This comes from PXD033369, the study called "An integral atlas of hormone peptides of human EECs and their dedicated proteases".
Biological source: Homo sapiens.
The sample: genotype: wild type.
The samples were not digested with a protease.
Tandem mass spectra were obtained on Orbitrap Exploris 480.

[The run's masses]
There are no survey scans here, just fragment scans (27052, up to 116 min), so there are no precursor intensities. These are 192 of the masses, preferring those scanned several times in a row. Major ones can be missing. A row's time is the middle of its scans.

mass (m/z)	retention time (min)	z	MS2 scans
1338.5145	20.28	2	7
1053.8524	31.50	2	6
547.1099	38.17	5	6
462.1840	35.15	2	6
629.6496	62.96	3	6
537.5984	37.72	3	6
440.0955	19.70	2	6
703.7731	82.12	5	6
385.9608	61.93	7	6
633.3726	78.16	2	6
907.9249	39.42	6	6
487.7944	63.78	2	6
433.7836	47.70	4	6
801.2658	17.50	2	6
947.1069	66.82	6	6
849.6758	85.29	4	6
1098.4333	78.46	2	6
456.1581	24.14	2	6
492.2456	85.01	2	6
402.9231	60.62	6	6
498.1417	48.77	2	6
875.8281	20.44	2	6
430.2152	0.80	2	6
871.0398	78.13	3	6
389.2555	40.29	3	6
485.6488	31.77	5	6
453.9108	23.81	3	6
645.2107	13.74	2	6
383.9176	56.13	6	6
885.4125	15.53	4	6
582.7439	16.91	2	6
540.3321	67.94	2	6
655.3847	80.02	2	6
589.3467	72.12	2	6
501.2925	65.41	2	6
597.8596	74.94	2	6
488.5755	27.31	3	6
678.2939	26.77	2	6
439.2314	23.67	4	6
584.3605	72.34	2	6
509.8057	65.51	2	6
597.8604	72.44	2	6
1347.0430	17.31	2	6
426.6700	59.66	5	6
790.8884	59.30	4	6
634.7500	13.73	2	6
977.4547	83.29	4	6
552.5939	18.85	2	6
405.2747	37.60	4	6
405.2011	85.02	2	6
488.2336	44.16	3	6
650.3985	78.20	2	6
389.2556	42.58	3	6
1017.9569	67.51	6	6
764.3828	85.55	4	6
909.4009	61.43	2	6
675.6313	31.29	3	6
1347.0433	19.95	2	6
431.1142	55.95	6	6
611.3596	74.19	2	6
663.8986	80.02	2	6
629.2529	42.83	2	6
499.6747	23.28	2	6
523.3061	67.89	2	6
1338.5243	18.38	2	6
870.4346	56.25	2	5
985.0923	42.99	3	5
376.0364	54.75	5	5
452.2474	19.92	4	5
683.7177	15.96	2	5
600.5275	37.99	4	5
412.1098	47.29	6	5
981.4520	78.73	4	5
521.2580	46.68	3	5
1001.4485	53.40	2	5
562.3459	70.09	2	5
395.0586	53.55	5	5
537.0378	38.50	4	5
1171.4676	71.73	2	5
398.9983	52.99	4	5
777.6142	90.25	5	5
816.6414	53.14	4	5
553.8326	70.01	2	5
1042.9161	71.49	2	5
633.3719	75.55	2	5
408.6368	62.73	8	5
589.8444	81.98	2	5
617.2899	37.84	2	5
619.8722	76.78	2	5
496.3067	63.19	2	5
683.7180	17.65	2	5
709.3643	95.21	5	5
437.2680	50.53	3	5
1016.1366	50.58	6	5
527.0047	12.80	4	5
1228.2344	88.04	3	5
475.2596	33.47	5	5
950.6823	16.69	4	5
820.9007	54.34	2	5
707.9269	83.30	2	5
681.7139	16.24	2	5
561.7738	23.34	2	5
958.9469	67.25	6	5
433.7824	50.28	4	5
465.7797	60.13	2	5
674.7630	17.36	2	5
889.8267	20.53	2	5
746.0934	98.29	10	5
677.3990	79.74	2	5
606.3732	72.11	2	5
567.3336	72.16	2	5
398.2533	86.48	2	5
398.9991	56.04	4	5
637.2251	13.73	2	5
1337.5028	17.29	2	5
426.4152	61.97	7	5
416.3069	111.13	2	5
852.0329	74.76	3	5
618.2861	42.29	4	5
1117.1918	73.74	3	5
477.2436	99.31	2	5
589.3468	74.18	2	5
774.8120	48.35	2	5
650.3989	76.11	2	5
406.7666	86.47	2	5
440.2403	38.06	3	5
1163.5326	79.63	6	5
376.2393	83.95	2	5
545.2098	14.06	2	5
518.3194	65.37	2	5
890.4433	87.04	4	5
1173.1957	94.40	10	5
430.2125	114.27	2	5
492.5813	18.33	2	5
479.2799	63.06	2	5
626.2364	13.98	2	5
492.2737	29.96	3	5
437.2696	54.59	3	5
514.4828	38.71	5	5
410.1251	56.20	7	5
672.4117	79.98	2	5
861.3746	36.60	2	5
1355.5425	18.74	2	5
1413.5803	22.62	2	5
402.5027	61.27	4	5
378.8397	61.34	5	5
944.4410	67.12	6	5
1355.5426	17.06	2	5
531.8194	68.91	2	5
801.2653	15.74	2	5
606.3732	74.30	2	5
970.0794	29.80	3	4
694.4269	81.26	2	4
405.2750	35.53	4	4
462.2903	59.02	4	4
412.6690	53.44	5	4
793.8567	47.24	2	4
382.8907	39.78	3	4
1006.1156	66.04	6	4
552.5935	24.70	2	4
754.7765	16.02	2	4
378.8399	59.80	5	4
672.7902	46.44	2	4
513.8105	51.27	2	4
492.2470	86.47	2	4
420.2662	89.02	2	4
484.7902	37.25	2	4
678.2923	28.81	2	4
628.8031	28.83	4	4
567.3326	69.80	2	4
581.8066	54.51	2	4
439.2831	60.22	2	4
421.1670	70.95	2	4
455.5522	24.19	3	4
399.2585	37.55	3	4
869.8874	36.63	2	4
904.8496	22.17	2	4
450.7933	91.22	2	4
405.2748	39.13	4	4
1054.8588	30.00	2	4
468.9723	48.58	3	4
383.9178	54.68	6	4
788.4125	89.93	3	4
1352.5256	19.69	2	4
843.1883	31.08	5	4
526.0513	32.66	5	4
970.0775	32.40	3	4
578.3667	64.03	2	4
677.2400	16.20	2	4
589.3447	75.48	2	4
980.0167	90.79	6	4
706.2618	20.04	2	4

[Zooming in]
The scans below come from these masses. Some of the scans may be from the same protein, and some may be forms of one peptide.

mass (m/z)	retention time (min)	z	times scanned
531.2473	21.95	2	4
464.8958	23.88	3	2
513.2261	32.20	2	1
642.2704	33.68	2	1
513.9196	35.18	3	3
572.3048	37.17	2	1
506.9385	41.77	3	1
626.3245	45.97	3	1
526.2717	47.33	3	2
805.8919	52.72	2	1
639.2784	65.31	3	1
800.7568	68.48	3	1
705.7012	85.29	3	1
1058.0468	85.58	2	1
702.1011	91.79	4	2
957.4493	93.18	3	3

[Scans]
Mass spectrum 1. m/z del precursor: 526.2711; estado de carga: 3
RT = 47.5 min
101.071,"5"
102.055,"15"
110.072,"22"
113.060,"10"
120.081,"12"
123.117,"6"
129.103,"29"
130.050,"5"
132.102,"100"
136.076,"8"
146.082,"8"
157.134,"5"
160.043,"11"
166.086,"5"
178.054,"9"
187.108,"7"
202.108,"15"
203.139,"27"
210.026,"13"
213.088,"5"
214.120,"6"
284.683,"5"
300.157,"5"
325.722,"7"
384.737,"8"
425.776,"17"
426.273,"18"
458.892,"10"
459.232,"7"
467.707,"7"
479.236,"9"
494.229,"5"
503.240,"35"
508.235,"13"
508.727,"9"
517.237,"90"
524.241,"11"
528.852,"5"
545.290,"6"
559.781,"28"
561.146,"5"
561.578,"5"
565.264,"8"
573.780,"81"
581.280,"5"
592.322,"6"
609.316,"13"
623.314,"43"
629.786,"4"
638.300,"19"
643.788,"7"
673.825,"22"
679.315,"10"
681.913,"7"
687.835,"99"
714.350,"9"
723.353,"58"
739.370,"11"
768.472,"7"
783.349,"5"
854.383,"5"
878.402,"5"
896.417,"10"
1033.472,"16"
Suggested sequence: VNQHLC(cam)GSHLVEAL (99%)
Fragment annotation:
101.071,"5" [imm(Q)]
102.055,"15" [imm(E)]
110.072,"22" [imm(H)]
113.060,"10" [unassigned]
120.081,"12" [unassigned]
123.117,"6" [unassigned]
129.103,"29" [unassigned]
130.050,"5" [unassigned]
132.102,"100" [y1+]
136.076,"8" [unassigned]
146.082,"8" [unassigned]
157.134,"5" [unassigned]
160.043,"11" [unassigned]
166.086,"5" [unassigned]
178.054,"9" [unassigned]
187.108,"7" [unassigned]
202.108,"15" [unassigned]
203.139,"27" [y2+]
210.026,"13" [unassigned]
213.088,"5" [unassigned]
214.120,"6" [b2+]
284.683,"5" [unassigned]
300.157,"5" [internal VEA]
325.722,"7" [unassigned]
384.737,"8" [unassigned]
425.776,"17" [unassigned]
426.273,"18" [unassigned]
458.892,"10" [unassigned]
459.232,"7" [unassigned]
467.707,"7" [unassigned]
479.236,"9" [b4+]
494.229,"5" [unassigned]
503.240,"35" [unassigned]
508.235,"13" [b9-H2O++]
508.727,"9" [b9-NH3++]
517.237,"90" [b9++]
524.241,"11" [unassigned]
528.852,"5" [unassigned]
545.290,"6" [unassigned]
559.781,"28" [unassigned]
561.146,"5" [unassigned]
561.578,"5" [unassigned]
565.264,"8" [b10-NH3++]
573.780,"81" [b10++]
581.280,"5" [unassigned]
592.322,"6" [b5+]
609.316,"13" [y11-H2O++]
623.314,"43" [b11++]
629.786,"4" [unassigned]
638.300,"19" [unassigned]
643.788,"7" [unassigned]
673.825,"22" [unassigned]
679.315,"10" [unassigned]
681.913,"7" [unassigned]
687.835,"99" [b12++]
714.350,"9" [b13-H2O++]
723.353,"58" [b13++]
739.370,"11" [y13++]
768.472,"7" [unassigned]
783.349,"5" [unassigned]
854.383,"5" [unassigned]
878.402,"5" [b8-H2O+]
896.417,"10" [unassigned]
1033.472,"16" [b9+]

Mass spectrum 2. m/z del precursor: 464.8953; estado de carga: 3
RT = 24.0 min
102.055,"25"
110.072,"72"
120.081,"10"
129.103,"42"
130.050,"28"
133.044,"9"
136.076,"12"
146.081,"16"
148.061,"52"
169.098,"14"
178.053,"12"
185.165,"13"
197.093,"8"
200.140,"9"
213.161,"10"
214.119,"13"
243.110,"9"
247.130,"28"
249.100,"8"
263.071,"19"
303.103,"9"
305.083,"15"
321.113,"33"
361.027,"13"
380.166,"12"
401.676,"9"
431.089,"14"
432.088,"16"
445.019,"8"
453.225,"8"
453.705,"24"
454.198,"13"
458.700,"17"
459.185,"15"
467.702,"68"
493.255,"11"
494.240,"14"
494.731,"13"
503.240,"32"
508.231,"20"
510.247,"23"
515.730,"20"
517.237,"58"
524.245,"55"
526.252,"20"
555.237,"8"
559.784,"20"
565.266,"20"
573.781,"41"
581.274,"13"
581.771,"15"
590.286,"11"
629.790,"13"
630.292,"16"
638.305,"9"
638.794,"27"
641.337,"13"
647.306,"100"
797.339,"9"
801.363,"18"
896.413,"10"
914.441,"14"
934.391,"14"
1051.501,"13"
Relative to scan 1, the neutral mass is about 184.13 Da lighter. Shared peaks include that scan's b2+, b9++ and b10++. Shifted by that mass, divided by the ion's charge: that scan's y13++ to 647.306 (y11++ here).
Suggested sequence: VNQHLC(cam)GSHLVE (99%)
Fragment annotation:
102.055,"25" [imm(E)]
110.072,"72" [imm(H)]
120.081,"10" [unassigned]
129.103,"42" [unassigned]
130.050,"28" [y1-H2O+]
133.044,"9" [imm(C(cam))]
136.076,"12" [unassigned]
146.081,"16" [unassigned]
148.061,"52" [y1+]
169.098,"14" [unassigned]
178.053,"12" [unassigned]
185.165,"13" [internal LV-CO]
197.093,"8" [b2-NH3+]
200.140,"9" [unassigned]
213.161,"10" [internal LV]
214.119,"13" [b2+]
243.110,"9" [internal NQ]
247.130,"28" [y2+]
249.100,"8" [unassigned]
263.071,"19" [unassigned]
303.103,"9" [unassigned]
305.083,"15" [unassigned]
321.113,"33" [unassigned]
361.027,"13" [unassigned]
380.166,"12" [unassigned]
401.676,"9" [unassigned]
431.089,"14" [unassigned]
432.088,"16" [unassigned]
445.019,"8" [unassigned]
453.225,"8" [unassigned]
453.705,"24" [unassigned]
454.198,"13" [unassigned]
458.700,"17" [unassigned]
459.185,"15" [unassigned]
467.702,"68" [unassigned]
493.255,"11" [internal NQHL]
494.240,"14" [unassigned]
494.731,"13" [unassigned]
503.240,"32" [unassigned]
508.231,"20" [b9-H2O++]
510.247,"23" [unassigned]
515.730,"20" [unassigned]
517.237,"58" [b9++]
524.245,"55" [unassigned]
526.252,"20" [y9++]
555.237,"8" [unassigned]
559.784,"20" [unassigned]
565.266,"20" [b10-NH3++]
573.781,"41" [b10++]
581.274,"13" [y10-H2O++]
581.771,"15" [y10-NH3++]
590.286,"11" [y10++]
629.790,"13" [unassigned]
630.292,"16" [unassigned]
638.305,"9" [y11-H2O++]
638.794,"27" [y11-NH3++]
641.337,"13" [y6+]
647.306,"100" [y11++]
797.339,"9" [unassigned]
801.363,"18" [y7+]
896.413,"10" [b8+]
914.441,"14" [y8+]
934.391,"14" [unassigned]
1051.501,"13" [y9+]

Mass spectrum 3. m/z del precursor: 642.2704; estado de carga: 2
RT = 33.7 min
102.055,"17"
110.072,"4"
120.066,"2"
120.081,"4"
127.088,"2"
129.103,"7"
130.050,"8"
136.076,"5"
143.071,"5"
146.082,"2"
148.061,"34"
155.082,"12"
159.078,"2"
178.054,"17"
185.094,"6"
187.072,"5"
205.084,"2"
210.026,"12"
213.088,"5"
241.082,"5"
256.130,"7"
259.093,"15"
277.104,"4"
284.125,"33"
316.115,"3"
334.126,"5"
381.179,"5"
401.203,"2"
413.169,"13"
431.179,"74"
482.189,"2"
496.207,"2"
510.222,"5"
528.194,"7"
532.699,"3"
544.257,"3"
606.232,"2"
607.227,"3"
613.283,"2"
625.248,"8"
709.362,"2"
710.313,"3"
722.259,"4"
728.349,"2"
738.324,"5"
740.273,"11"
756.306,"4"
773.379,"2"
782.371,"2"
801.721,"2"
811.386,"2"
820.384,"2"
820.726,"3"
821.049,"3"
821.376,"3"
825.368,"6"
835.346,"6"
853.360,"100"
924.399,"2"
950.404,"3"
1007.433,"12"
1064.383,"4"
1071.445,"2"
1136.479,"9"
Suggested sequence: DPPGEEDLPGEE (99%)
Fragment annotation:
102.055,"17" [imm(E)]
110.072,"4" [unassigned]
120.066,"2" [unassigned]
120.081,"4" [unassigned]
127.088,"2" [internal PG-CO]
129.103,"7" [unassigned]
130.050,"8" [y1-H2O+]
136.076,"5" [unassigned]
143.071,"5" [unassigned]
146.082,"2" [unassigned]
148.061,"34" [y1+]
155.082,"12" [internal PG]
159.078,"2" [internal GE-CO]
178.054,"17" [unassigned]
185.094,"6" [a2+]
187.072,"5" [internal GE]
205.084,"2" [unassigned]
210.026,"12" [unassigned]
213.088,"5" [b2+]
241.082,"5" [unassigned]
256.130,"7" [unassigned]
259.093,"15" [y2-H2O+]
277.104,"4" [y2+]
284.125,"33" [internal PGE]
316.115,"3" [y3-H2O+]
334.126,"5" [y3+]
381.179,"5" [internal PPGE]
401.203,"2" [unassigned]
413.169,"13" [y4-H2O+]
431.179,"74" [y4+]
482.189,"2" [unassigned]
496.207,"2" [b5+]
510.222,"5" [internal PPGEE]
528.194,"7" [internal PGEED]
532.699,"3" [unassigned]
544.257,"3" [y5+]
606.232,"2" [unassigned]
607.227,"3" [unassigned]
613.283,"2" [unassigned]
625.248,"8" [b6+]
709.362,"2" [unassigned]
710.313,"3" [unassigned]
722.259,"4" [b7-H2O+]
728.349,"2" [unassigned]
738.324,"5" [unassigned]
740.273,"11" [b7+]
756.306,"4" [unassigned]
773.379,"2" [unassigned]
782.371,"2" [unassigned]
801.721,"2" [unassigned]
811.386,"2" [unassigned]
820.384,"2" [unassigned]
820.726,"3" [unassigned]
821.049,"3" [unassigned]
821.376,"3" [unassigned]
825.368,"6" [a8+]
835.346,"6" [b8-H2O+]
853.360,"100" [b8+]
924.399,"2" [unassigned]
950.404,"3" [b9+]
1007.433,"12" [b10+]
1064.383,"4" [unassigned]
1071.445,"2" [y10+]
1136.479,"9" [b11+]

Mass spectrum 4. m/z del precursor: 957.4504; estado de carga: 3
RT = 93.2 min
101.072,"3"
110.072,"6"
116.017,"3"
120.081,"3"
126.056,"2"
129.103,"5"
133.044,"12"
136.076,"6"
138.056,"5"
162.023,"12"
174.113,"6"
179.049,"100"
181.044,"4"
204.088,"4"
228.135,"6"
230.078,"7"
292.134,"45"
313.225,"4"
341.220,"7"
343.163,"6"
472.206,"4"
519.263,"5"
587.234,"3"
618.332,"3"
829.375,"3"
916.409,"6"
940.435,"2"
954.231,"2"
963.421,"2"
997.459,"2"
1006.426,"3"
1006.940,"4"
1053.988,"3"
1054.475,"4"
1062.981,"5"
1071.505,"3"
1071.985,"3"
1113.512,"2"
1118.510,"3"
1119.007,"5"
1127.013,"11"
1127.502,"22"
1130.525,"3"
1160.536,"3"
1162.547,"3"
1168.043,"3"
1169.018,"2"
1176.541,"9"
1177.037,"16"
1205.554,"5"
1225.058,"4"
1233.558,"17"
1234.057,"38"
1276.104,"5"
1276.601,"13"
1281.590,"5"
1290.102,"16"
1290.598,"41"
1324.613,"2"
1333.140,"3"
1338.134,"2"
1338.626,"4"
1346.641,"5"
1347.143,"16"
Suggested sequence: NDLEDKNSPFYYDWHSLQVGGLIC(cam) (90%)
Fragment annotation:
101.072,"3" [imm(Q)]
110.072,"6" [imm(H)]
116.017,"3" [unassigned]
120.081,"3" [imm(F)]
126.056,"2" [unassigned]
129.103,"5" [unassigned]
133.044,"12" [imm(C(cam))]
136.076,"6" [imm(Y)]
138.056,"5" [unassigned]
162.023,"12" [unassigned]
174.113,"6" [unassigned]
179.049,"100" [y1+]
181.044,"4" [unassigned]
204.088,"4" [unassigned]
228.135,"6" [internal QV]
230.078,"7" [b2+]
292.134,"45" [y2+]
313.225,"4" [unassigned]
341.220,"7" [internal LQV]
343.163,"6" [b3+]
472.206,"4" [b4+]
519.263,"5" [y5+]
587.234,"3" [b5+]
618.332,"3" [y6+]
829.375,"3" [b7+]
916.409,"6" [b8+]
940.435,"2" [unassigned]
954.231,"2" [unassigned]
963.421,"2" [unassigned]
997.459,"2" [unassigned]
1006.426,"3" [b16++]
1006.940,"4" [unassigned]
1053.988,"3" [unassigned]
1054.475,"4" [unassigned]
1062.981,"5" [b17++]
1071.505,"3" [unassigned]
1071.985,"3" [unassigned]
1113.512,"2" [unassigned]
1118.510,"3" [unassigned]
1119.007,"5" [unassigned]
1127.013,"11" [b18++]
1127.502,"22" [unassigned]
1130.525,"3" [unassigned]
1160.536,"3" [b10+]
1162.547,"3" [unassigned]
1168.043,"3" [unassigned]
1169.018,"2" [unassigned]
1176.541,"9" [b19++]
1177.037,"16" [b19++ isotope]
1205.554,"5" [unassigned]
1225.058,"4" [b21-NH3++]
1233.558,"17" [b21++]
1234.057,"38" [b21++ isotope]
1276.104,"5" [unassigned]
1276.601,"13" [unassigned]
1281.590,"5" [b22-NH3++]
1290.102,"16" [b22++]
1290.598,"41" [b22++ isotope]
1324.613,"2" [unassigned]
1333.140,"3" [unassigned]
1338.134,"2" [b23-NH3++]
1338.626,"4" [b23-NH3++ isotope]
1346.641,"5" [b23++]
1347.143,"16" [b23++ isotope]

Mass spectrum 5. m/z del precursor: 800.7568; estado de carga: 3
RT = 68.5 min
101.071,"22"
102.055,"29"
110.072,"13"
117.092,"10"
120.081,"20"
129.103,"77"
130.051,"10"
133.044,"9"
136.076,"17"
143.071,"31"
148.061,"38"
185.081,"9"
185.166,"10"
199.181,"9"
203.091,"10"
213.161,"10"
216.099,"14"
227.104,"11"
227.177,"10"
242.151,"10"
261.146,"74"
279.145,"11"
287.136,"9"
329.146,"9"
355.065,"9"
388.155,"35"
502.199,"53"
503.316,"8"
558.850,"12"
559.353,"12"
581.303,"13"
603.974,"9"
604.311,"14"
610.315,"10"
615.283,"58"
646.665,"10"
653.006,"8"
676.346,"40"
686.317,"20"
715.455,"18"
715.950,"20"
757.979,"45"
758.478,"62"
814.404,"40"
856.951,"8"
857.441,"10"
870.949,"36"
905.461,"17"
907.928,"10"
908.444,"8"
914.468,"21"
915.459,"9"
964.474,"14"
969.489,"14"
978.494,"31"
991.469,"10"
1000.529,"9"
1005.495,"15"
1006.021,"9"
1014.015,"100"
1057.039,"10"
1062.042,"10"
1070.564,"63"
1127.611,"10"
Suggested sequence: IVKPNGEKPDEFESGISQALLE (90%)
Fragment annotation:
101.071,"22" [imm(Q)]
102.055,"29" [imm(E)]
110.072,"13" [unassigned]
117.092,"10" [unassigned]
120.081,"20" [imm(F)]
129.103,"77" [unassigned]
130.051,"10" [y1-H2O+]
133.044,"9" [unassigned]
136.076,"17" [unassigned]
143.071,"31" [unassigned]
148.061,"38" [y1+]
185.081,"9" [unassigned]
185.166,"10" [a2+]
199.181,"9" [unassigned]
203.091,"10" [unassigned]
213.161,"10" [b2+]
216.099,"14" [unassigned]
227.104,"11" [unassigned]
227.177,"10" [unassigned]
242.151,"10" [unassigned]
261.146,"74" [y2+]
279.145,"11" [unassigned]
287.136,"9" [internal SQA]
329.146,"9" [unassigned]
355.065,"9" [unassigned]
388.155,"35" [unassigned]
502.199,"53" [unassigned]
503.316,"8" [unassigned]
558.850,"12" [unassigned]
559.353,"12" [unassigned]
581.303,"13" [unassigned]
603.974,"9" [unassigned]
604.311,"14" [unassigned]
610.315,"10" [unassigned]
615.283,"58" [unassigned]
646.665,"10" [unassigned]
653.006,"8" [unassigned]
676.346,"40" [unassigned]
686.317,"20" [unassigned]
715.455,"18" [unassigned]
715.950,"20" [unassigned]
757.979,"45" [unassigned]
758.478,"62" [unassigned]
814.404,"40" [b15++]
856.951,"8" [unassigned]
857.441,"10" [unassigned]
870.949,"36" [b16++]
905.461,"17" [b17-H2O++]
907.928,"10" [unassigned]
908.444,"8" [unassigned]
914.468,"21" [b17++]
915.459,"9" [unassigned]
964.474,"14" [unassigned]
969.489,"14" [b18-H2O++]
978.494,"31" [b18++]
991.469,"10" [unassigned]
1000.529,"9" [unassigned]
1005.495,"15" [b19-NH3++]
1006.021,"9" [unassigned]
1014.015,"100" [b19++]
1057.039,"10" [unassigned]
1062.042,"10" [b20-NH3++]
1070.564,"63" [b20++]
1127.611,"10" [unassigned]

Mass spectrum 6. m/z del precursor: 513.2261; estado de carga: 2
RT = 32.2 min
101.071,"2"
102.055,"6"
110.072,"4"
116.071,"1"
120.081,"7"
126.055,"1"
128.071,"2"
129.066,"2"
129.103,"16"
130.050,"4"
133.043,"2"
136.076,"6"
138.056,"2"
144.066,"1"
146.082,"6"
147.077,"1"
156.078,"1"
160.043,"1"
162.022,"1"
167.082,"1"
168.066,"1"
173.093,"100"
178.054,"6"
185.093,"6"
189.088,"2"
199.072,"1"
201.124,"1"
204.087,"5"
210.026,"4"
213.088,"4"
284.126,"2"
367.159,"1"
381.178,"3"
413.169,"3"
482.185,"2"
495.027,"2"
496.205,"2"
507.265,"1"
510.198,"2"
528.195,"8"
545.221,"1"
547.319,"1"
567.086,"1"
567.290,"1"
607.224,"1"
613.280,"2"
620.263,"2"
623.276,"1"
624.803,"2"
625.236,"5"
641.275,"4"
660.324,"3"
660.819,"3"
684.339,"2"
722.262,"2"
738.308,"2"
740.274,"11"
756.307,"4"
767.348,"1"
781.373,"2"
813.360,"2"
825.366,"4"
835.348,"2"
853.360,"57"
Compared with scan 3, the neutral mass is about 258.09 Da lighter. The peaks in common include scan 3's b2+, b5+, b7+ and b8+. Moved by the same mass: that scan's b6+ to 367.159 (b4+ here), y4+ to 173.093 (y2+ here), y10+ to 813.360 (y8+ here).
Suggested sequence: DPPGEEDLPG (99%)
Fragment annotation:
101.071,"2" [unassigned]
102.055,"6" [imm(E)]
110.072,"4" [unassigned]
116.071,"1" [unassigned]
120.081,"7" [unassigned]
126.055,"1" [unassigned]
128.071,"2" [unassigned]
129.066,"2" [unassigned]
129.103,"16" [unassigned]
130.050,"4" [unassigned]
133.043,"2" [unassigned]
136.076,"6" [unassigned]
138.056,"2" [unassigned]
144.066,"1" [unassigned]
146.082,"6" [unassigned]
147.077,"1" [unassigned]
156.078,"1" [unassigned]
160.043,"1" [unassigned]
162.022,"1" [unassigned]
167.082,"1" [unassigned]
168.066,"1" [unassigned]
173.093,"100" [y2+]
178.054,"6" [unassigned]
185.093,"6" [a2+]
189.088,"2" [unassigned]
199.072,"1" [unassigned]
201.124,"1" [unassigned]
204.087,"5" [unassigned]
210.026,"4" [unassigned]
213.088,"4" [b2+]
284.126,"2" [internal PGE]
367.159,"1" [b4+]
381.178,"3" [internal PPGE]
413.169,"3" [internal PGEE]
482.185,"2" [unassigned]
495.027,"2" [unassigned]
496.205,"2" [b5+]
507.265,"1" [unassigned]
510.198,"2" [unassigned]
528.195,"8" [internal PGEED]
545.221,"1" [unassigned]
547.319,"1" [unassigned]
567.086,"1" [unassigned]
567.290,"1" [unassigned]
607.224,"1" [unassigned]
613.280,"2" [unassigned]
620.263,"2" [unassigned]
623.276,"1" [unassigned]
624.803,"2" [unassigned]
625.236,"5" [unassigned]
641.275,"4" [y6-H2O+]
660.324,"3" [unassigned]
660.819,"3" [unassigned]
684.339,"2" [unassigned]
722.262,"2" [b7-H2O+]
738.308,"2" [unassigned]
740.274,"11" [b7+]
756.307,"4" [unassigned]
767.348,"1" [unassigned]
781.373,"2" [unassigned]
813.360,"2" [y8+]
825.366,"4" [a8+]
835.348,"2" [b8-H2O+]
853.360,"57" [b8+]

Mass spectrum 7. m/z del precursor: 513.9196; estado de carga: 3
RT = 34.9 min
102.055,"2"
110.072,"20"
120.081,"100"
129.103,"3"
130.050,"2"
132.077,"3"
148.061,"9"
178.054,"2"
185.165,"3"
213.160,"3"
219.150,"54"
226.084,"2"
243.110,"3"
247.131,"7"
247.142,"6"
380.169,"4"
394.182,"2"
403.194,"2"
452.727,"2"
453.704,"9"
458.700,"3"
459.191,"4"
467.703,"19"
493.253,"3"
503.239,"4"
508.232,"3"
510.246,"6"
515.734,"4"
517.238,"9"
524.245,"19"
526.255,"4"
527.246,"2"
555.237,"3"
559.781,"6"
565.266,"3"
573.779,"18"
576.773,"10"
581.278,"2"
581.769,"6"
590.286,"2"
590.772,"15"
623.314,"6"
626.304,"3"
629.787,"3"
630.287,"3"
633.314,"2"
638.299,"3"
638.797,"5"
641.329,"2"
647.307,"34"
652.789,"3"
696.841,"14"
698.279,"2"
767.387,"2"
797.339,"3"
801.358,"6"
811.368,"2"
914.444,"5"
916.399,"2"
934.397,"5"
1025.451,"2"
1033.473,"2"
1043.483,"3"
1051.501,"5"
Compared with scan 2, this peptide measures about 147.07 Da heavier. Shared peaks include scan 2's y1+, y2+, y6+, y7+, y8+, y9+, y9++ and y10++. Shifted by that mass, divided by the ion's charge: scan 2's b8+ to 1043.483 (b9+ here), b9++ to 590.772 (b10++ here), b10++ to 647.307 (b11++ here).
Suggested sequence: FVNQHLC(cam)GSHLVE (99%)
Fragment annotation:
102.055,"2" [imm(E)]
110.072,"20" [imm(H)]
120.081,"100" [imm(F)]
129.103,"3" [unassigned]
130.050,"2" [y1-H2O+]
132.077,"3" [unassigned]
148.061,"9" [y1+]
178.054,"2" [unassigned]
185.165,"3" [internal LV-CO]
213.160,"3" [internal LV]
219.150,"54" [a2+]
226.084,"2" [unassigned]
243.110,"3" [internal NQ]
247.131,"7" [y2+]
247.142,"6" [b2+]
380.169,"4" [internal NQH]
394.182,"2" [unassigned]
403.194,"2" [unassigned]
452.727,"2" [unassigned]
453.704,"9" [unassigned]
458.700,"3" [unassigned]
459.191,"4" [unassigned]
467.703,"19" [unassigned]
493.253,"3" [internal NQHL]
503.239,"4" [unassigned]
508.232,"3" [unassigned]
510.246,"6" [unassigned]
515.734,"4" [unassigned]
517.238,"9" [unassigned]
524.245,"19" [unassigned]
526.255,"4" [y9++]
527.246,"2" [unassigned]
555.237,"3" [unassigned]
559.781,"6" [unassigned]
565.266,"3" [unassigned]
573.779,"18" [unassigned]
576.773,"10" [unassigned]
581.278,"2" [y10-H2O++]
581.769,"6" [b10-H2O++]
590.286,"2" [y10++]
590.772,"15" [b10++]
623.314,"6" [y6-H2O+]
626.304,"3" [b5+]
629.787,"3" [unassigned]
630.287,"3" [unassigned]
633.314,"2" [unassigned]
638.299,"3" [b11-H2O++]
638.797,"5" [b11-NH3++]
641.329,"2" [y6+]
647.307,"34" [b11++]
652.789,"3" [unassigned]
696.841,"14" [b12++]
698.279,"2" [unassigned]
767.387,"2" [unassigned]
797.339,"3" [unassigned]
801.358,"6" [y7+]
811.368,"2" [unassigned]
914.444,"5" [y8+]
916.399,"2" [unassigned]
934.397,"5" [unassigned]
1025.451,"2" [b9-H2O+]
1033.473,"2" [unassigned]
1043.483,"3" [b9+]
1051.501,"5" [y9+]

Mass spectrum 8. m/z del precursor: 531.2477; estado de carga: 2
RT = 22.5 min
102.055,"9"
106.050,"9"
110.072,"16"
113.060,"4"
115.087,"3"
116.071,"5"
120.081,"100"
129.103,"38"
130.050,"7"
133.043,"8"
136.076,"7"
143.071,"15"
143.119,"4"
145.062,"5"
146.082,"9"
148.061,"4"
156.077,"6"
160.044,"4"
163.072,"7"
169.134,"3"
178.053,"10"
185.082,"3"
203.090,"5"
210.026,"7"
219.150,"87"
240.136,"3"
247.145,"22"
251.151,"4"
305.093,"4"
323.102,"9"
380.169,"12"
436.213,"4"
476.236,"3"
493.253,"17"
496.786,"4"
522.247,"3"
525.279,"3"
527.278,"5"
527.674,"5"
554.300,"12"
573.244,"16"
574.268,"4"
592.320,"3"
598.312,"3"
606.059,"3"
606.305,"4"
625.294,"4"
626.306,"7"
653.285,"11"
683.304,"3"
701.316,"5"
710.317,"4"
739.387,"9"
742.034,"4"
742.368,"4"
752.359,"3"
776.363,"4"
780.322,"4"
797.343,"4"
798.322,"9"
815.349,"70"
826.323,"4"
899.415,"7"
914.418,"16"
Relative to scan 7, this peptide measures about 478.26 Da lighter. Recurring here: that scan's b2+ and b5+. Shifted by that mass: that scan's y6+ to 163.072 (y2+ here), y7+ to 323.102 (y3+ here), y9+ to 573.244 (y5+ here).
Suggested sequence: FVNQHLC(cam)GS (99%)
Fragment annotation:
102.055,"9" [unassigned]
106.050,"9" [y1+]
110.072,"16" [imm(H)]
113.060,"4" [unassigned]
115.087,"3" [unassigned]
116.071,"5" [unassigned]
120.081,"100" [imm(F)]
129.103,"38" [unassigned]
130.050,"7" [unassigned]
133.043,"8" [imm(C(cam))]
136.076,"7" [unassigned]
143.071,"15" [unassigned]
143.119,"4" [unassigned]
145.062,"5" [y2-H2O+]
146.082,"9" [unassigned]
148.061,"4" [unassigned]
156.077,"6" [unassigned]
160.044,"4" [unassigned]
163.072,"7" [y2+]
169.134,"3" [unassigned]
178.053,"10" [unassigned]
185.082,"3" [unassigned]
203.090,"5" [unassigned]
210.026,"7" [unassigned]
219.150,"87" [a2+]
240.136,"3" [unassigned]
247.145,"22" [b2+]
251.151,"4" [internal HL]
305.093,"4" [y3-H2O+]
323.102,"9" [y3+]
380.169,"12" [internal NQH]
436.213,"4" [unassigned]
476.236,"3" [unassigned]
493.253,"17" [internal NQHL]
496.786,"4" [unassigned]
522.247,"3" [parent-H2O++]
525.279,"3" [unassigned]
527.278,"5" [unassigned]
527.674,"5" [unassigned]
554.300,"12" [unassigned]
573.244,"16" [y5+]
574.268,"4" [unassigned]
592.320,"3" [unassigned]
598.312,"3" [a5+]
606.059,"3" [unassigned]
606.305,"4" [unassigned]
625.294,"4" [unassigned]
626.306,"7" [b5+]
653.285,"11" [unassigned]
683.304,"3" [unassigned]
701.316,"5" [unassigned]
710.317,"4" [unassigned]
739.387,"9" [b6+]
742.034,"4" [unassigned]
742.368,"4" [unassigned]
752.359,"3" [unassigned]
776.363,"4" [unassigned]
780.322,"4" [unassigned]
797.343,"4" [y7-H2O+]
798.322,"9" [y7-NH3+]
815.349,"70" [y7+]
826.323,"4" [unassigned]
899.415,"7" [b7+]
914.418,"16" [y8+]

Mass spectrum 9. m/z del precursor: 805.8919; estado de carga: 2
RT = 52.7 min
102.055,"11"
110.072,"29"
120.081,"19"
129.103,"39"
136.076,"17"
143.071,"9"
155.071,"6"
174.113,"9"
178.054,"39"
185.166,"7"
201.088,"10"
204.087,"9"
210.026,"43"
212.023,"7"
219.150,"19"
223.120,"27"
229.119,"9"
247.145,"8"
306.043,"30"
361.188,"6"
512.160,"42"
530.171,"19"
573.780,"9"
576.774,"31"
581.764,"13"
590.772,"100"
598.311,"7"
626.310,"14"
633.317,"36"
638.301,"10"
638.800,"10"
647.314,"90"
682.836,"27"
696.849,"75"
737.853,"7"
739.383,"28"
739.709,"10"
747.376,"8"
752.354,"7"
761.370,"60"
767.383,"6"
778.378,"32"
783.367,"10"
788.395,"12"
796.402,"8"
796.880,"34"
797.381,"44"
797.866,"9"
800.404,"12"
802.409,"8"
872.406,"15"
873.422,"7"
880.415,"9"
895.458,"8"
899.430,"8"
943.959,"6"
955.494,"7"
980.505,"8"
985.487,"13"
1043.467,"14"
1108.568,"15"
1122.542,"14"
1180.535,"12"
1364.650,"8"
Against scan 7, the neutral mass is about 71.03 Da heavier. The peaks in common include scan 7's b2+, b5+, b9+, b10++, b11++ and b12++. Shifted by that mass: scan 7's y7+ to 872.406 (y8+ here), y8+ to 985.487 (y9+ here), y9+ to 1122.542 (y10+ here).
Suggested sequence: FVNQHLC(cam)GSHLVEA (99%)
Fragment annotation:
102.055,"11" [imm(E)]
110.072,"29" [imm(H)]
120.081,"19" [imm(F)]
129.103,"39" [unassigned]
136.076,"17" [unassigned]
143.071,"9" [unassigned]
155.071,"6" [unassigned]
174.113,"9" [unassigned]
178.054,"39" [unassigned]
185.166,"7" [unassigned]
201.088,"10" [y2-H2O+]
204.087,"9" [unassigned]
210.026,"43" [unassigned]
212.023,"7" [unassigned]
219.150,"19" [a2+]
223.120,"27" [unassigned]
229.119,"9" [internal VE]
247.145,"8" [b2+]
306.043,"30" [unassigned]
361.188,"6" [b3+]
512.160,"42" [unassigned]
530.171,"19" [unassigned]
573.780,"9" [unassigned]
576.774,"31" [unassigned]
581.764,"13" [b10-H2O++]
590.772,"100" [b10++]
598.311,"7" [a5+]
626.310,"14" [b5+]
633.317,"36" [unassigned]
638.301,"10" [b11-H2O++]
638.800,"10" [b11-NH3++]
647.314,"90" [b11++]
682.836,"27" [y12++]
696.849,"75" [b12++]
737.853,"7" [unassigned]
739.383,"28" [b6+]
739.709,"10" [unassigned]
747.376,"8" [unassigned]
752.354,"7" [b13-H2O++]
761.370,"60" [b13++]
767.383,"6" [unassigned]
778.378,"32" [unassigned]
783.367,"10" [unassigned]
788.395,"12" [unassigned]
796.402,"8" [unassigned]
796.880,"34" [parent-H2O++]
797.381,"44" [parent-NH3++]
797.866,"9" [unassigned]
800.404,"12" [unassigned]
802.409,"8" [unassigned]
872.406,"15" [y8+]
873.422,"7" [unassigned]
880.415,"9" [unassigned]
895.458,"8" [unassigned]
899.430,"8" [b7+]
943.959,"6" [unassigned]
955.494,"7" [unassigned]
980.505,"8" [unassigned]
985.487,"13" [y9+]
1043.467,"14" [b9+]
1108.568,"15" [unassigned]
1122.542,"14" [y10+]
1180.535,"12" [b10+]
1364.650,"8" [y12+]

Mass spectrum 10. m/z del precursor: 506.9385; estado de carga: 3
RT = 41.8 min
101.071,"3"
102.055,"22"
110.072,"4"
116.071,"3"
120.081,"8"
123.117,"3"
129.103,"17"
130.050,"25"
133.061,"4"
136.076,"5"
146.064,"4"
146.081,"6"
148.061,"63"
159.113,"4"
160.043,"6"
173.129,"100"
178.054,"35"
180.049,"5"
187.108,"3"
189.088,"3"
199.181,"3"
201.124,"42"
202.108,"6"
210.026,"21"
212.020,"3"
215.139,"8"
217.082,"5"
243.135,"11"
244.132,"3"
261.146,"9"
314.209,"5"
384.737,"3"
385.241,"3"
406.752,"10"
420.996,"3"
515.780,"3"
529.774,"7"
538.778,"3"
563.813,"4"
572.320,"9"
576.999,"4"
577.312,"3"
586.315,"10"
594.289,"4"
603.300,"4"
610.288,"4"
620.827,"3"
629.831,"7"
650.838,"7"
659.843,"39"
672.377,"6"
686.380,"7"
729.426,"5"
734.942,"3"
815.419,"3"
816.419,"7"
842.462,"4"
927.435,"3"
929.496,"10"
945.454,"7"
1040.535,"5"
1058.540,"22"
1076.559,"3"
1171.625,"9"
Suggested sequence: SLLEDKEKVSELE (95%)
Fragment annotation:
101.071,"3" [unassigned]
102.055,"22" [imm(E)]
110.072,"4" [unassigned]
116.071,"3" [unassigned]
120.081,"8" [unassigned]
123.117,"3" [unassigned]
129.103,"17" [unassigned]
130.050,"25" [y1-H2O+]
133.061,"4" [unassigned]
136.076,"5" [unassigned]
146.064,"4" [unassigned]
146.081,"6" [unassigned]
148.061,"63" [y1+]
159.113,"4" [internal VS-CO]
160.043,"6" [unassigned]
173.129,"100" [a2+]
178.054,"35" [unassigned]
180.049,"5" [unassigned]
187.108,"3" [internal VS]
189.088,"3" [internal SE-CO]
199.181,"3" [unassigned]
201.124,"42" [b2+]
202.108,"6" [unassigned]
210.026,"21" [unassigned]
212.020,"3" [unassigned]
215.139,"8" [unassigned]
217.082,"5" [internal SE]
243.135,"11" [y2-H2O+]
244.132,"3" [internal DK]
261.146,"9" [y2+]
314.209,"5" [b3+]
384.737,"3" [unassigned]
385.241,"3" [unassigned]
406.752,"10" [unassigned]
420.996,"3" [unassigned]
515.780,"3" [unassigned]
529.774,"7" [y9-H2O++]
538.778,"3" [y9++]
563.813,"4" [unassigned]
572.320,"9" [unassigned]
576.999,"4" [unassigned]
577.312,"3" [unassigned]
586.315,"10" [unassigned]
594.289,"4" [unassigned]
603.300,"4" [y10++]
610.288,"4" [unassigned]
620.827,"3" [b11-H2O++]
629.831,"7" [b11++]
650.838,"7" [y11-H2O++]
659.843,"39" [y11++]
672.377,"6" [unassigned]
686.380,"7" [b6+]
729.426,"5" [unassigned]
734.942,"3" [unassigned]
815.419,"3" [b7+]
816.419,"7" [unassigned]
842.462,"4" [unassigned]
927.435,"3" [unassigned]
929.496,"10" [unassigned]
945.454,"7" [unassigned]
1040.535,"5" [unassigned]
1058.540,"22" [y9-H2O+]
1076.559,"3" [y9+]
1171.625,"9" [unassigned]

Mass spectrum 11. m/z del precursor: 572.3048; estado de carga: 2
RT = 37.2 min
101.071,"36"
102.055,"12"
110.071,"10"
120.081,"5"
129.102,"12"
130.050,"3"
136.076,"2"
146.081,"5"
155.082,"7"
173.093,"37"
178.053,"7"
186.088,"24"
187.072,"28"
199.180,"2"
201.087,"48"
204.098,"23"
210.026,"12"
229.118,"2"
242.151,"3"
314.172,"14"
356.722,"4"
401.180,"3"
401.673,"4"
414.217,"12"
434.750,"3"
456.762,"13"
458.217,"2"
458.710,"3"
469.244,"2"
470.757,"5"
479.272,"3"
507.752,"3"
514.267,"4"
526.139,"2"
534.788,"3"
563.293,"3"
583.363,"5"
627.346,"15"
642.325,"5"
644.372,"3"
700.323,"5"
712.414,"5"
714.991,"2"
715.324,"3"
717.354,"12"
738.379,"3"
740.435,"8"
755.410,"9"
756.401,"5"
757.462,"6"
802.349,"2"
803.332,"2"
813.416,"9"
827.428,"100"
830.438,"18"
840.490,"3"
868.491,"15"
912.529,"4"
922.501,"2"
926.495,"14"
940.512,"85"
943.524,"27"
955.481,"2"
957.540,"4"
Suggested sequence: AELIREDIQG (99%)
Fragment annotation:
101.071,"36" [imm(Q)]
102.055,"12" [imm(E)]
110.071,"10" [unassigned]
120.081,"5" [unassigned]
129.102,"12" [unassigned]
130.050,"3" [unassigned]
136.076,"2" [unassigned]
146.081,"5" [unassigned]
155.082,"7" [unassigned]
173.093,"37" [a2+]
178.053,"7" [unassigned]
186.088,"24" [y2-H2O+]
187.072,"28" [y2-NH3+]
199.180,"2" [unassigned]
201.087,"48" [b2+]
204.098,"23" [y2+]
210.026,"12" [unassigned]
229.118,"2" [internal DI]
242.151,"3" [internal IQ]
314.172,"14" [b3+]
356.722,"4" [unassigned]
401.180,"3" [internal RED]
401.673,"4" [unassigned]
414.217,"12" [b7++]
434.750,"3" [unassigned]
456.762,"13" [unassigned]
458.217,"2" [unassigned]
458.710,"3" [unassigned]
469.244,"2" [unassigned]
470.757,"5" [b8++]
479.272,"3" [unassigned]
507.752,"3" [unassigned]
514.267,"4" [internal IRED]
526.139,"2" [unassigned]
534.788,"3" [b9++]
563.293,"3" [unassigned]
583.363,"5" [b5+]
627.346,"15" [unassigned]
642.325,"5" [unassigned]
644.372,"3" [unassigned]
700.323,"5" [y6-NH3+]
712.414,"5" [unassigned]
714.991,"2" [unassigned]
715.324,"3" [unassigned]
717.354,"12" [y6+]
738.379,"3" [unassigned]
740.435,"8" [unassigned]
755.410,"9" [unassigned]
756.401,"5" [unassigned]
757.462,"6" [unassigned]
802.349,"2" [unassigned]
803.332,"2" [unassigned]
813.416,"9" [y7-NH3+]
827.428,"100" [b7+]
830.438,"18" [y7+]
840.490,"3" [unassigned]
868.491,"15" [unassigned]
912.529,"4" [unassigned]
922.501,"2" [b8-H2O+]
926.495,"14" [y8-NH3+]
940.512,"85" [b8+]
943.524,"27" [y8+]
955.481,"2" [unassigned]
957.540,"4" [unassigned]

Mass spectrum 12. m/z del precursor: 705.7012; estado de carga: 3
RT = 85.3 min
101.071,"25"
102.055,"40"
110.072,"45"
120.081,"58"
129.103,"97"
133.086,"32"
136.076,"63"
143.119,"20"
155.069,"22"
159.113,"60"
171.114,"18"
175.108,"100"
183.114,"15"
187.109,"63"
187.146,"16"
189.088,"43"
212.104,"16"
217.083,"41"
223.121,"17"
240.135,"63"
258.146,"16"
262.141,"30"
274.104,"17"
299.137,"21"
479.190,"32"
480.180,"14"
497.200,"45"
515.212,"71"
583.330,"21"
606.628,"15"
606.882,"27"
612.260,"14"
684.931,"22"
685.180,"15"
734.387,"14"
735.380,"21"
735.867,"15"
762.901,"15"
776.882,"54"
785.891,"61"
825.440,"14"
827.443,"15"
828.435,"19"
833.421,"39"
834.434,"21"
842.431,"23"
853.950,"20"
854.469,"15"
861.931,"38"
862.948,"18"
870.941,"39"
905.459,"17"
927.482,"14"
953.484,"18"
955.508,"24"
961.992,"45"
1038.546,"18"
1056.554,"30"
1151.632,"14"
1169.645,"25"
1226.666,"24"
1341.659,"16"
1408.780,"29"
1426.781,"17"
Suggested sequence: SEGPGSPPPYKMIQTIGLSVG (99%)
Fragment annotation:
101.071,"25" [imm(Q)]
102.055,"40" [imm(E)]
110.072,"45" [unassigned]
120.081,"58" [unassigned]
129.103,"97" [unassigned]
133.086,"32" [unassigned]
136.076,"63" [imm(Y)]
143.119,"20" [unassigned]
155.069,"22" [unassigned]
159.113,"60" [unassigned]
171.114,"18" [unassigned]
175.108,"100" [y2+]
183.114,"15" [unassigned]
187.109,"63" [unassigned]
187.146,"16" [unassigned]
189.088,"43" [a2+]
212.104,"16" [internal GPG]
217.083,"41" [b2+]
223.121,"17" [unassigned]
240.135,"63" [internal GLS-H2O]
258.146,"16" [internal GLS]
262.141,"30" [y3+]
274.104,"17" [b3+]
299.137,"21" [internal GPGS]
479.190,"32" [unassigned]
480.180,"14" [unassigned]
497.200,"45" [b6-H2O+]
515.212,"71" [b6+]
583.330,"21" [internal PPPYK]
606.628,"15" [unassigned]
606.882,"27" [unassigned]
612.260,"14" [b7+]
684.931,"22" [unassigned]
685.180,"15" [unassigned]
734.387,"14" [unassigned]
735.380,"21" [unassigned]
735.867,"15" [unassigned]
762.901,"15" [unassigned]
776.882,"54" [b15-H2O++]
785.891,"61" [b15++]
825.440,"14" [unassigned]
827.443,"15" [unassigned]
828.435,"19" [unassigned]
833.421,"39" [b16-H2O++]
834.434,"21" [unassigned]
842.431,"23" [b16++]
853.950,"20" [unassigned]
854.469,"15" [unassigned]
861.931,"38" [b17-H2O++]
862.948,"18" [unassigned]
870.941,"39" [b17++]
905.459,"17" [unassigned]
927.482,"14" [b18++]
953.484,"18" [unassigned]
955.508,"24" [unassigned]
961.992,"45" [b19-H2O++]
1038.546,"18" [unassigned]
1056.554,"30" [unassigned]
1151.632,"14" [unassigned]
1169.645,"25" [unassigned]
1226.666,"24" [unassigned]
1341.659,"16" [b13+]
1408.780,"29" [unassigned]
1426.781,"17" [unassigned]

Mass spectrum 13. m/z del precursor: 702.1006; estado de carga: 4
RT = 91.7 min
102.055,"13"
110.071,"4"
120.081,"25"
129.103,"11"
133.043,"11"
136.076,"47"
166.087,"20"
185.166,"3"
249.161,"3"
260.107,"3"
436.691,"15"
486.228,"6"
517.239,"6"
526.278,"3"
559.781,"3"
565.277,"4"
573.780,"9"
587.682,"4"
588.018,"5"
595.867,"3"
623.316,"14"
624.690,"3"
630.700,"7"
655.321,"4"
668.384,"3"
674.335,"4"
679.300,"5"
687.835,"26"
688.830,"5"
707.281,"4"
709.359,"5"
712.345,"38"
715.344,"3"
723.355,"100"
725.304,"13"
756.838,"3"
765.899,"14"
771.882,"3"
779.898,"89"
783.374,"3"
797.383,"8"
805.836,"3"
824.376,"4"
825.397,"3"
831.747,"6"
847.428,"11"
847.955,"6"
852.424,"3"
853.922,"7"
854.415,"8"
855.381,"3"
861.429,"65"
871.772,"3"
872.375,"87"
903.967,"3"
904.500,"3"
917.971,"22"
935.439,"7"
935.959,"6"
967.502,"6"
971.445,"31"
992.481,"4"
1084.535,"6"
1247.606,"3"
Relative to scan 1, the neutral mass is about 1228.58 Da heavier. The peaks in common include scan 1's b9++, b10++, b11++, b12++ and b13++.
Suggested sequence: VNQHLC(cam)GSHLVEALYLVC(cam)GERGFF (99%)
Fragment annotation:
102.055,"13" [imm(E)]
110.071,"4" [imm(H)]
120.081,"25" [imm(F)]
129.103,"11" [unassigned]
133.043,"11" [imm(C(cam))]
136.076,"47" [imm(Y)]
166.087,"20" [y1+]
185.166,"3" [unassigned]
249.161,"3" [unassigned]
260.107,"3" [internal VC(cam)]
436.691,"15" [y7++]
486.228,"6" [y8++]
517.239,"6" [b9++]
526.278,"3" [y4+]
559.781,"3" [unassigned]
565.277,"4" [unassigned]
573.780,"9" [b10++]
587.682,"4" [unassigned]
588.018,"5" [unassigned]
595.867,"3" [unassigned]
623.316,"14" [b11++]
624.690,"3" [unassigned]
630.700,"7" [unassigned]
655.321,"4" [y5+]
668.384,"3" [unassigned]
674.335,"4" [unassigned]
679.300,"5" [unassigned]
687.835,"26" [b12++]
688.830,"5" [unassigned]
707.281,"4" [unassigned]
709.359,"5" [unassigned]
712.345,"38" [y6+]
715.344,"3" [unassigned]
723.355,"100" [b13++]
725.304,"13" [unassigned]
756.838,"3" [unassigned]
765.899,"14" [unassigned]
771.882,"3" [y13-H2O++]
779.898,"89" [b14++]
783.374,"3" [unassigned]
797.383,"8" [unassigned]
805.836,"3" [unassigned]
824.376,"4" [unassigned]
825.397,"3" [unassigned]
831.747,"6" [b22+++]
847.428,"11" [unassigned]
847.955,"6" [unassigned]
852.424,"3" [b15-H2O++]
853.922,"7" [unassigned]
854.415,"8" [unassigned]
855.381,"3" [unassigned]
861.429,"65" [b15++]
871.772,"3" [unassigned]
872.375,"87" [y7+]
903.967,"3" [unassigned]
904.500,"3" [unassigned]
917.971,"22" [b16++]
935.439,"7" [unassigned]
935.959,"6" [unassigned]
967.502,"6" [b17++]
971.445,"31" [y8+]
992.481,"4" [unassigned]
1084.535,"6" [y9+]
1247.606,"3" [unassigned]

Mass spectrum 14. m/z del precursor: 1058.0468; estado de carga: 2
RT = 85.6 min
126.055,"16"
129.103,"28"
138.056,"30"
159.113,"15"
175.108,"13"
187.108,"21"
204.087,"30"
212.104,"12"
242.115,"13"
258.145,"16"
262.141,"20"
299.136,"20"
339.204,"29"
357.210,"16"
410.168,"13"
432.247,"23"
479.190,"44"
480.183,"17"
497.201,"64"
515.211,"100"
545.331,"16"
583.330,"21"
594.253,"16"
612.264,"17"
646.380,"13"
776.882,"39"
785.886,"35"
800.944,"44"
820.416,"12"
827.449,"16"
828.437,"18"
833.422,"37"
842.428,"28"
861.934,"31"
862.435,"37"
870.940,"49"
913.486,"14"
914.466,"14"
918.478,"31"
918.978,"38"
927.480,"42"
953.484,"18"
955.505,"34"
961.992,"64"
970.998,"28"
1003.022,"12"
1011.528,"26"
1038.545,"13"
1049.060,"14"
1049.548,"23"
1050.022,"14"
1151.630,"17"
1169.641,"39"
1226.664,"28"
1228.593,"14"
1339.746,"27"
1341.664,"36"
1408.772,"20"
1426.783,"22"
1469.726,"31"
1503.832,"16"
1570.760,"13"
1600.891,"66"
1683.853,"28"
Same neutral mass as scan 12, at another charge and at about the same time. Shared peaks include scan 12's b7+, b13+, b15++, b16++, b17++, b18++, y2+ and y3+.
Suggested sequence: SEGPGSPPPYKMIQTIGLSVG (90%)
Fragment annotation:
126.055,"16" [unassigned]
129.103,"28" [unassigned]
138.056,"30" [unassigned]
159.113,"15" [internal SV-CO]
175.108,"13" [y2+]
187.108,"21" [internal SV]
204.087,"30" [unassigned]
212.104,"12" [internal GPG]
242.115,"13" [internal PGS]
258.145,"16" [internal GLS]
262.141,"20" [y3+]
299.136,"20" [internal GPGS]
339.204,"29" [unassigned]
357.210,"16" [unassigned]
410.168,"13" [b5-H2O+]
432.247,"23" [y5+]
479.190,"44" [unassigned]
480.183,"17" [unassigned]
497.201,"64" [b6-H2O+]
515.211,"100" [b6+]
545.331,"16" [y6+]
583.330,"21" [internal PPPYK]
594.253,"16" [b7-H2O+]
612.264,"17" [b7+]
646.380,"13" [y7+]
776.882,"39" [b15-H2O++]
785.886,"35" [b15++]
800.944,"44" [y15++]
820.416,"12" [unassigned]
827.449,"16" [unassigned]
828.437,"18" [unassigned]
833.422,"37" [b16-H2O++]
842.428,"28" [b16++]
861.934,"31" [b17-H2O++]
862.435,"37" [b17-H2O++ isotope]
870.940,"49" [b17++]
913.486,"14" [unassigned]
914.466,"14" [unassigned]
918.478,"31" [b18-H2O++]
918.978,"38" [b18-H2O++ isotope]
927.480,"42" [b18++]
953.484,"18" [unassigned]
955.505,"34" [unassigned]
961.992,"64" [b19-H2O++]
970.998,"28" [b19++]
1003.022,"12" [unassigned]
1011.528,"26" [b20-H2O++]
1038.545,"13" [unassigned]
1049.060,"14" [unassigned]
1049.548,"23" [unassigned]
1050.022,"14" [unassigned]
1151.630,"17" [unassigned]
1169.641,"39" [unassigned]
1226.664,"28" [unassigned]
1228.593,"14" [unassigned]
1339.746,"27" [unassigned]
1341.664,"36" [b13+]
1408.772,"20" [unassigned]
1426.783,"22" [unassigned]
1469.726,"31" [b14+]
1503.832,"16" [y14+]
1570.760,"13" [b15+]
1600.891,"66" [y15+]
1683.853,"28" [b16+]

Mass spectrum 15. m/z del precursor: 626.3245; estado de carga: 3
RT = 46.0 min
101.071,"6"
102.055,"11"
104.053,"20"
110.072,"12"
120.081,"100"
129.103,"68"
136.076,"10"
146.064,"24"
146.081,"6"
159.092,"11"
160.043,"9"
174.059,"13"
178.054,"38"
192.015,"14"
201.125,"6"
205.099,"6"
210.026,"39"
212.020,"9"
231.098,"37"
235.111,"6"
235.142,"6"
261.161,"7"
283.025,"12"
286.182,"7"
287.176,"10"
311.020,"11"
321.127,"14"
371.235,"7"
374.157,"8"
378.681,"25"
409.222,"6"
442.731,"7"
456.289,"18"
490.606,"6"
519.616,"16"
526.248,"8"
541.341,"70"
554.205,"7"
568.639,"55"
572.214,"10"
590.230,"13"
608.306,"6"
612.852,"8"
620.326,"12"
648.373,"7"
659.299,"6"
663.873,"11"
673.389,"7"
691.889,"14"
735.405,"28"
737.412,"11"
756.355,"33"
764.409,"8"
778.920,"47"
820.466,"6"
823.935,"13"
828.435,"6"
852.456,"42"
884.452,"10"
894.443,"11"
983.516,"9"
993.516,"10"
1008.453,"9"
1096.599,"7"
Suggested sequence: (ac)-MFSSSAKIVKPNGEKPD (99%)
Fragment annotation:
101.071,"6" [unassigned]
102.055,"11" [imm(E)]
104.053,"20" [imm(M)]
110.072,"12" [unassigned]
120.081,"100" [imm(F)]
129.103,"68" [unassigned]
136.076,"10" [unassigned]
146.064,"24" [a1+]
146.081,"6" [unassigned]
159.092,"11" [unassigned]
160.043,"9" [unassigned]
174.059,"13" [b1+]
178.054,"38" [unassigned]
192.015,"14" [unassigned]
201.125,"6" [unassigned]
205.099,"6" [unassigned]
210.026,"39" [unassigned]
212.020,"9" [unassigned]
231.098,"37" [y2+]
235.111,"6" [unassigned]
235.142,"6" [unassigned]
261.161,"7" [unassigned]
283.025,"12" [unassigned]
286.182,"7" [unassigned]
287.176,"10" [unassigned]
311.020,"11" [unassigned]
321.127,"14" [b2+]
371.235,"7" [unassigned]
374.157,"8" [unassigned]
378.681,"25" [y7++]
409.222,"6" [unassigned]
442.731,"7" [y8++]
456.289,"18" [unassigned]
490.606,"6" [y14+++]
519.616,"16" [y15+++]
526.248,"8" [unassigned]
541.341,"70" [unassigned]
554.205,"7" [unassigned]
568.639,"55" [y16+++]
572.214,"10" [unassigned]
590.230,"13" [unassigned]
608.306,"6" [unassigned]
612.852,"8" [y11++]
620.326,"12" [parent-H2O+++]
648.373,"7" [y12++]
659.299,"6" [y6+]
663.873,"11" [unassigned]
673.389,"7" [unassigned]
691.889,"14" [y13++]
735.405,"28" [y14++]
737.412,"11" [unassigned]
756.355,"33" [y7+]
764.409,"8" [unassigned]
778.920,"47" [y15++]
820.466,"6" [unassigned]
823.935,"13" [b15++]
828.435,"6" [unassigned]
852.456,"42" [y16++]
884.452,"10" [y8+]
894.443,"11" [b8+]
983.516,"9" [y9+]
993.516,"10" [b9+]
1008.453,"9" [unassigned]
1096.599,"7" [y10+]

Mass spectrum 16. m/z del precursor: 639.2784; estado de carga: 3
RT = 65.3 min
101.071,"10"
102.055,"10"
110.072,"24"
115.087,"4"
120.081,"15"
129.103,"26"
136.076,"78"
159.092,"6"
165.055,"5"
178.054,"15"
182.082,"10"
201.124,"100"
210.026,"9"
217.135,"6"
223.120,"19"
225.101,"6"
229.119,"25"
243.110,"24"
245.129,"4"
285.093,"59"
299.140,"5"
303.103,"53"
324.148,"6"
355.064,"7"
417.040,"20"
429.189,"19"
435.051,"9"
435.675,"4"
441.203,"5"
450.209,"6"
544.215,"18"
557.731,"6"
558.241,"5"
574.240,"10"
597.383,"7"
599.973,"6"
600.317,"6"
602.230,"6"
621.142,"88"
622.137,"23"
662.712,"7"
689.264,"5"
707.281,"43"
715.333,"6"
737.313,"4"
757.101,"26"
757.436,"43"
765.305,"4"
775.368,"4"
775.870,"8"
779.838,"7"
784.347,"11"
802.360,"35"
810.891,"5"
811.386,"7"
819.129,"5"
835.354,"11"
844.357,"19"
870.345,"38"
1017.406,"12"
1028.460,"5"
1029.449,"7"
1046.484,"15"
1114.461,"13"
Suggested sequence: DLEDKNSPFYYDWHS (99%)
Fragment annotation:
101.071,"10" [unassigned]
102.055,"10" [imm(E)]
110.072,"24" [imm(H)]
115.087,"4" [unassigned]
120.081,"15" [imm(F)]
129.103,"26" [unassigned]
136.076,"78" [imm(Y)]
159.092,"6" [imm(W)]
165.055,"5" [unassigned]
178.054,"15" [unassigned]
182.082,"10" [unassigned]
201.124,"100" [a2+]
210.026,"9" [unassigned]
217.135,"6" [internal PF-CO]
223.120,"19" [unassigned]
225.101,"6" [y2-H2O+]
229.119,"25" [b2+]
243.110,"24" [y2+]
245.129,"4" [internal PF]
285.093,"59" [unassigned]
299.140,"5" [unassigned]
303.103,"53" [unassigned]
324.148,"6" [internal WH]
355.064,"7" [unassigned]
417.040,"20" [unassigned]
429.189,"19" [y3+]
435.051,"9" [unassigned]
435.675,"4" [y6++]
441.203,"5" [b8-H2O++]
450.209,"6" [b8++]
544.215,"18" [y4+]
557.731,"6" [y8++]
558.241,"5" [unassigned]
574.240,"10" [unassigned]
597.383,"7" [unassigned]
599.973,"6" [unassigned]
600.317,"6" [unassigned]
602.230,"6" [unassigned]
621.142,"88" [unassigned]
622.137,"23" [unassigned]
662.712,"7" [unassigned]
689.264,"5" [y5-H2O+]
707.281,"43" [y5+]
715.333,"6" [b6+]
737.313,"4" [unassigned]
757.101,"26" [unassigned]
757.436,"43" [unassigned]
765.305,"4" [unassigned]
775.368,"4" [unassigned]
775.870,"8" [unassigned]
779.838,"7" [y12++]
784.347,"11" [b7-H2O+]
802.360,"35" [b7+]
810.891,"5" [unassigned]
811.386,"7" [unassigned]
819.129,"5" [unassigned]
835.354,"11" [y13-H2O++]
844.357,"19" [y13++]
870.345,"38" [y6+]
1017.406,"12" [y7+]
1028.460,"5" [b9-H2O+]
1029.449,"7" [b9-NH3+]
1046.484,"15" [b9+]
1114.461,"13" [y8+]

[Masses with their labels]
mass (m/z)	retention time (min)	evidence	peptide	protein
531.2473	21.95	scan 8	FVNQHLC(cam)GS	INS (or a close relative)
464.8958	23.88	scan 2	VNQHLC(cam)GSHLVE	INS (or a close relative)
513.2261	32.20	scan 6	DPPGEEDLPG	CA9
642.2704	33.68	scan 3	DPPGEEDLPGEE	CA9
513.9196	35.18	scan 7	FVNQHLC(cam)GSHLVE	INS (or a close relative)
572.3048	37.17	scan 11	AELIREDIQG	EPS8L1
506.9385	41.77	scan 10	SLLEDKEKVSELE	EPS8L1
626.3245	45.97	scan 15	(ac)-MFSSSAKIVKPNGEKPD	RPS7
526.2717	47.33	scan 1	VNQHLC(cam)GSHLVEAL	INS (or a close relative)
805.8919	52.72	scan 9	FVNQHLC(cam)GSHLVEA	INS (or a close relative)
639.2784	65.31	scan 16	DLEDKNSPFYYDWHS	FXYD3
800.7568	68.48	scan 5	IVKPNGEKPDEFESGISQALLE	RPS7
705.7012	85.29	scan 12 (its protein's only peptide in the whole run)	SEGPGSPPPYKMIQTIGLSVG	PTK7 (rests on one peptide)
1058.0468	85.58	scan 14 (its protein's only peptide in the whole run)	SEGPGSPPPYKMIQTIGLSVG	PTK7 (rests on one peptide)
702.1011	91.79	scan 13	VNQHLC(cam)GSHLVEALYLVC(cam)GERGFF	INS (or a close relative)
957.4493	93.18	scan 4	NDLEDKNSPFYYDWHSLQVGGLIC(cam)	FXYD3

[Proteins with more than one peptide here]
- Scans 1, 2, 7, 8, 9 and 13: 6 peptides of Insulin (INS, P01308). These scans cover residues 25-49 of its 110 residues. Each could also come from a close relative.
- Scans 3 and 6: 2 peptides of Carbonic anhydrase 9 (CA9, Q16790). These scans cover residues 76-87 of its 459 residues.
- Scans 4 and 16: 2 peptides of FXYD domain-containing ion transport regulator 3 (FXYD3, Q14802). These scans cover residues 21-44 of its 87 residues.
- Scans 5 and 15: 2 peptides of Small ribosomal subunit protein eS7 (RPS7, P62081). These scans cover residues 1-29 of its 194 residues.
- Scans 10 and 11: 2 peptides of Epidermal growth factor receptor kinase substrate 8-like protein 1 (EPS8L1, Q8TE68). These scans cover residues 144-153 and 692-704 of its 723 residues.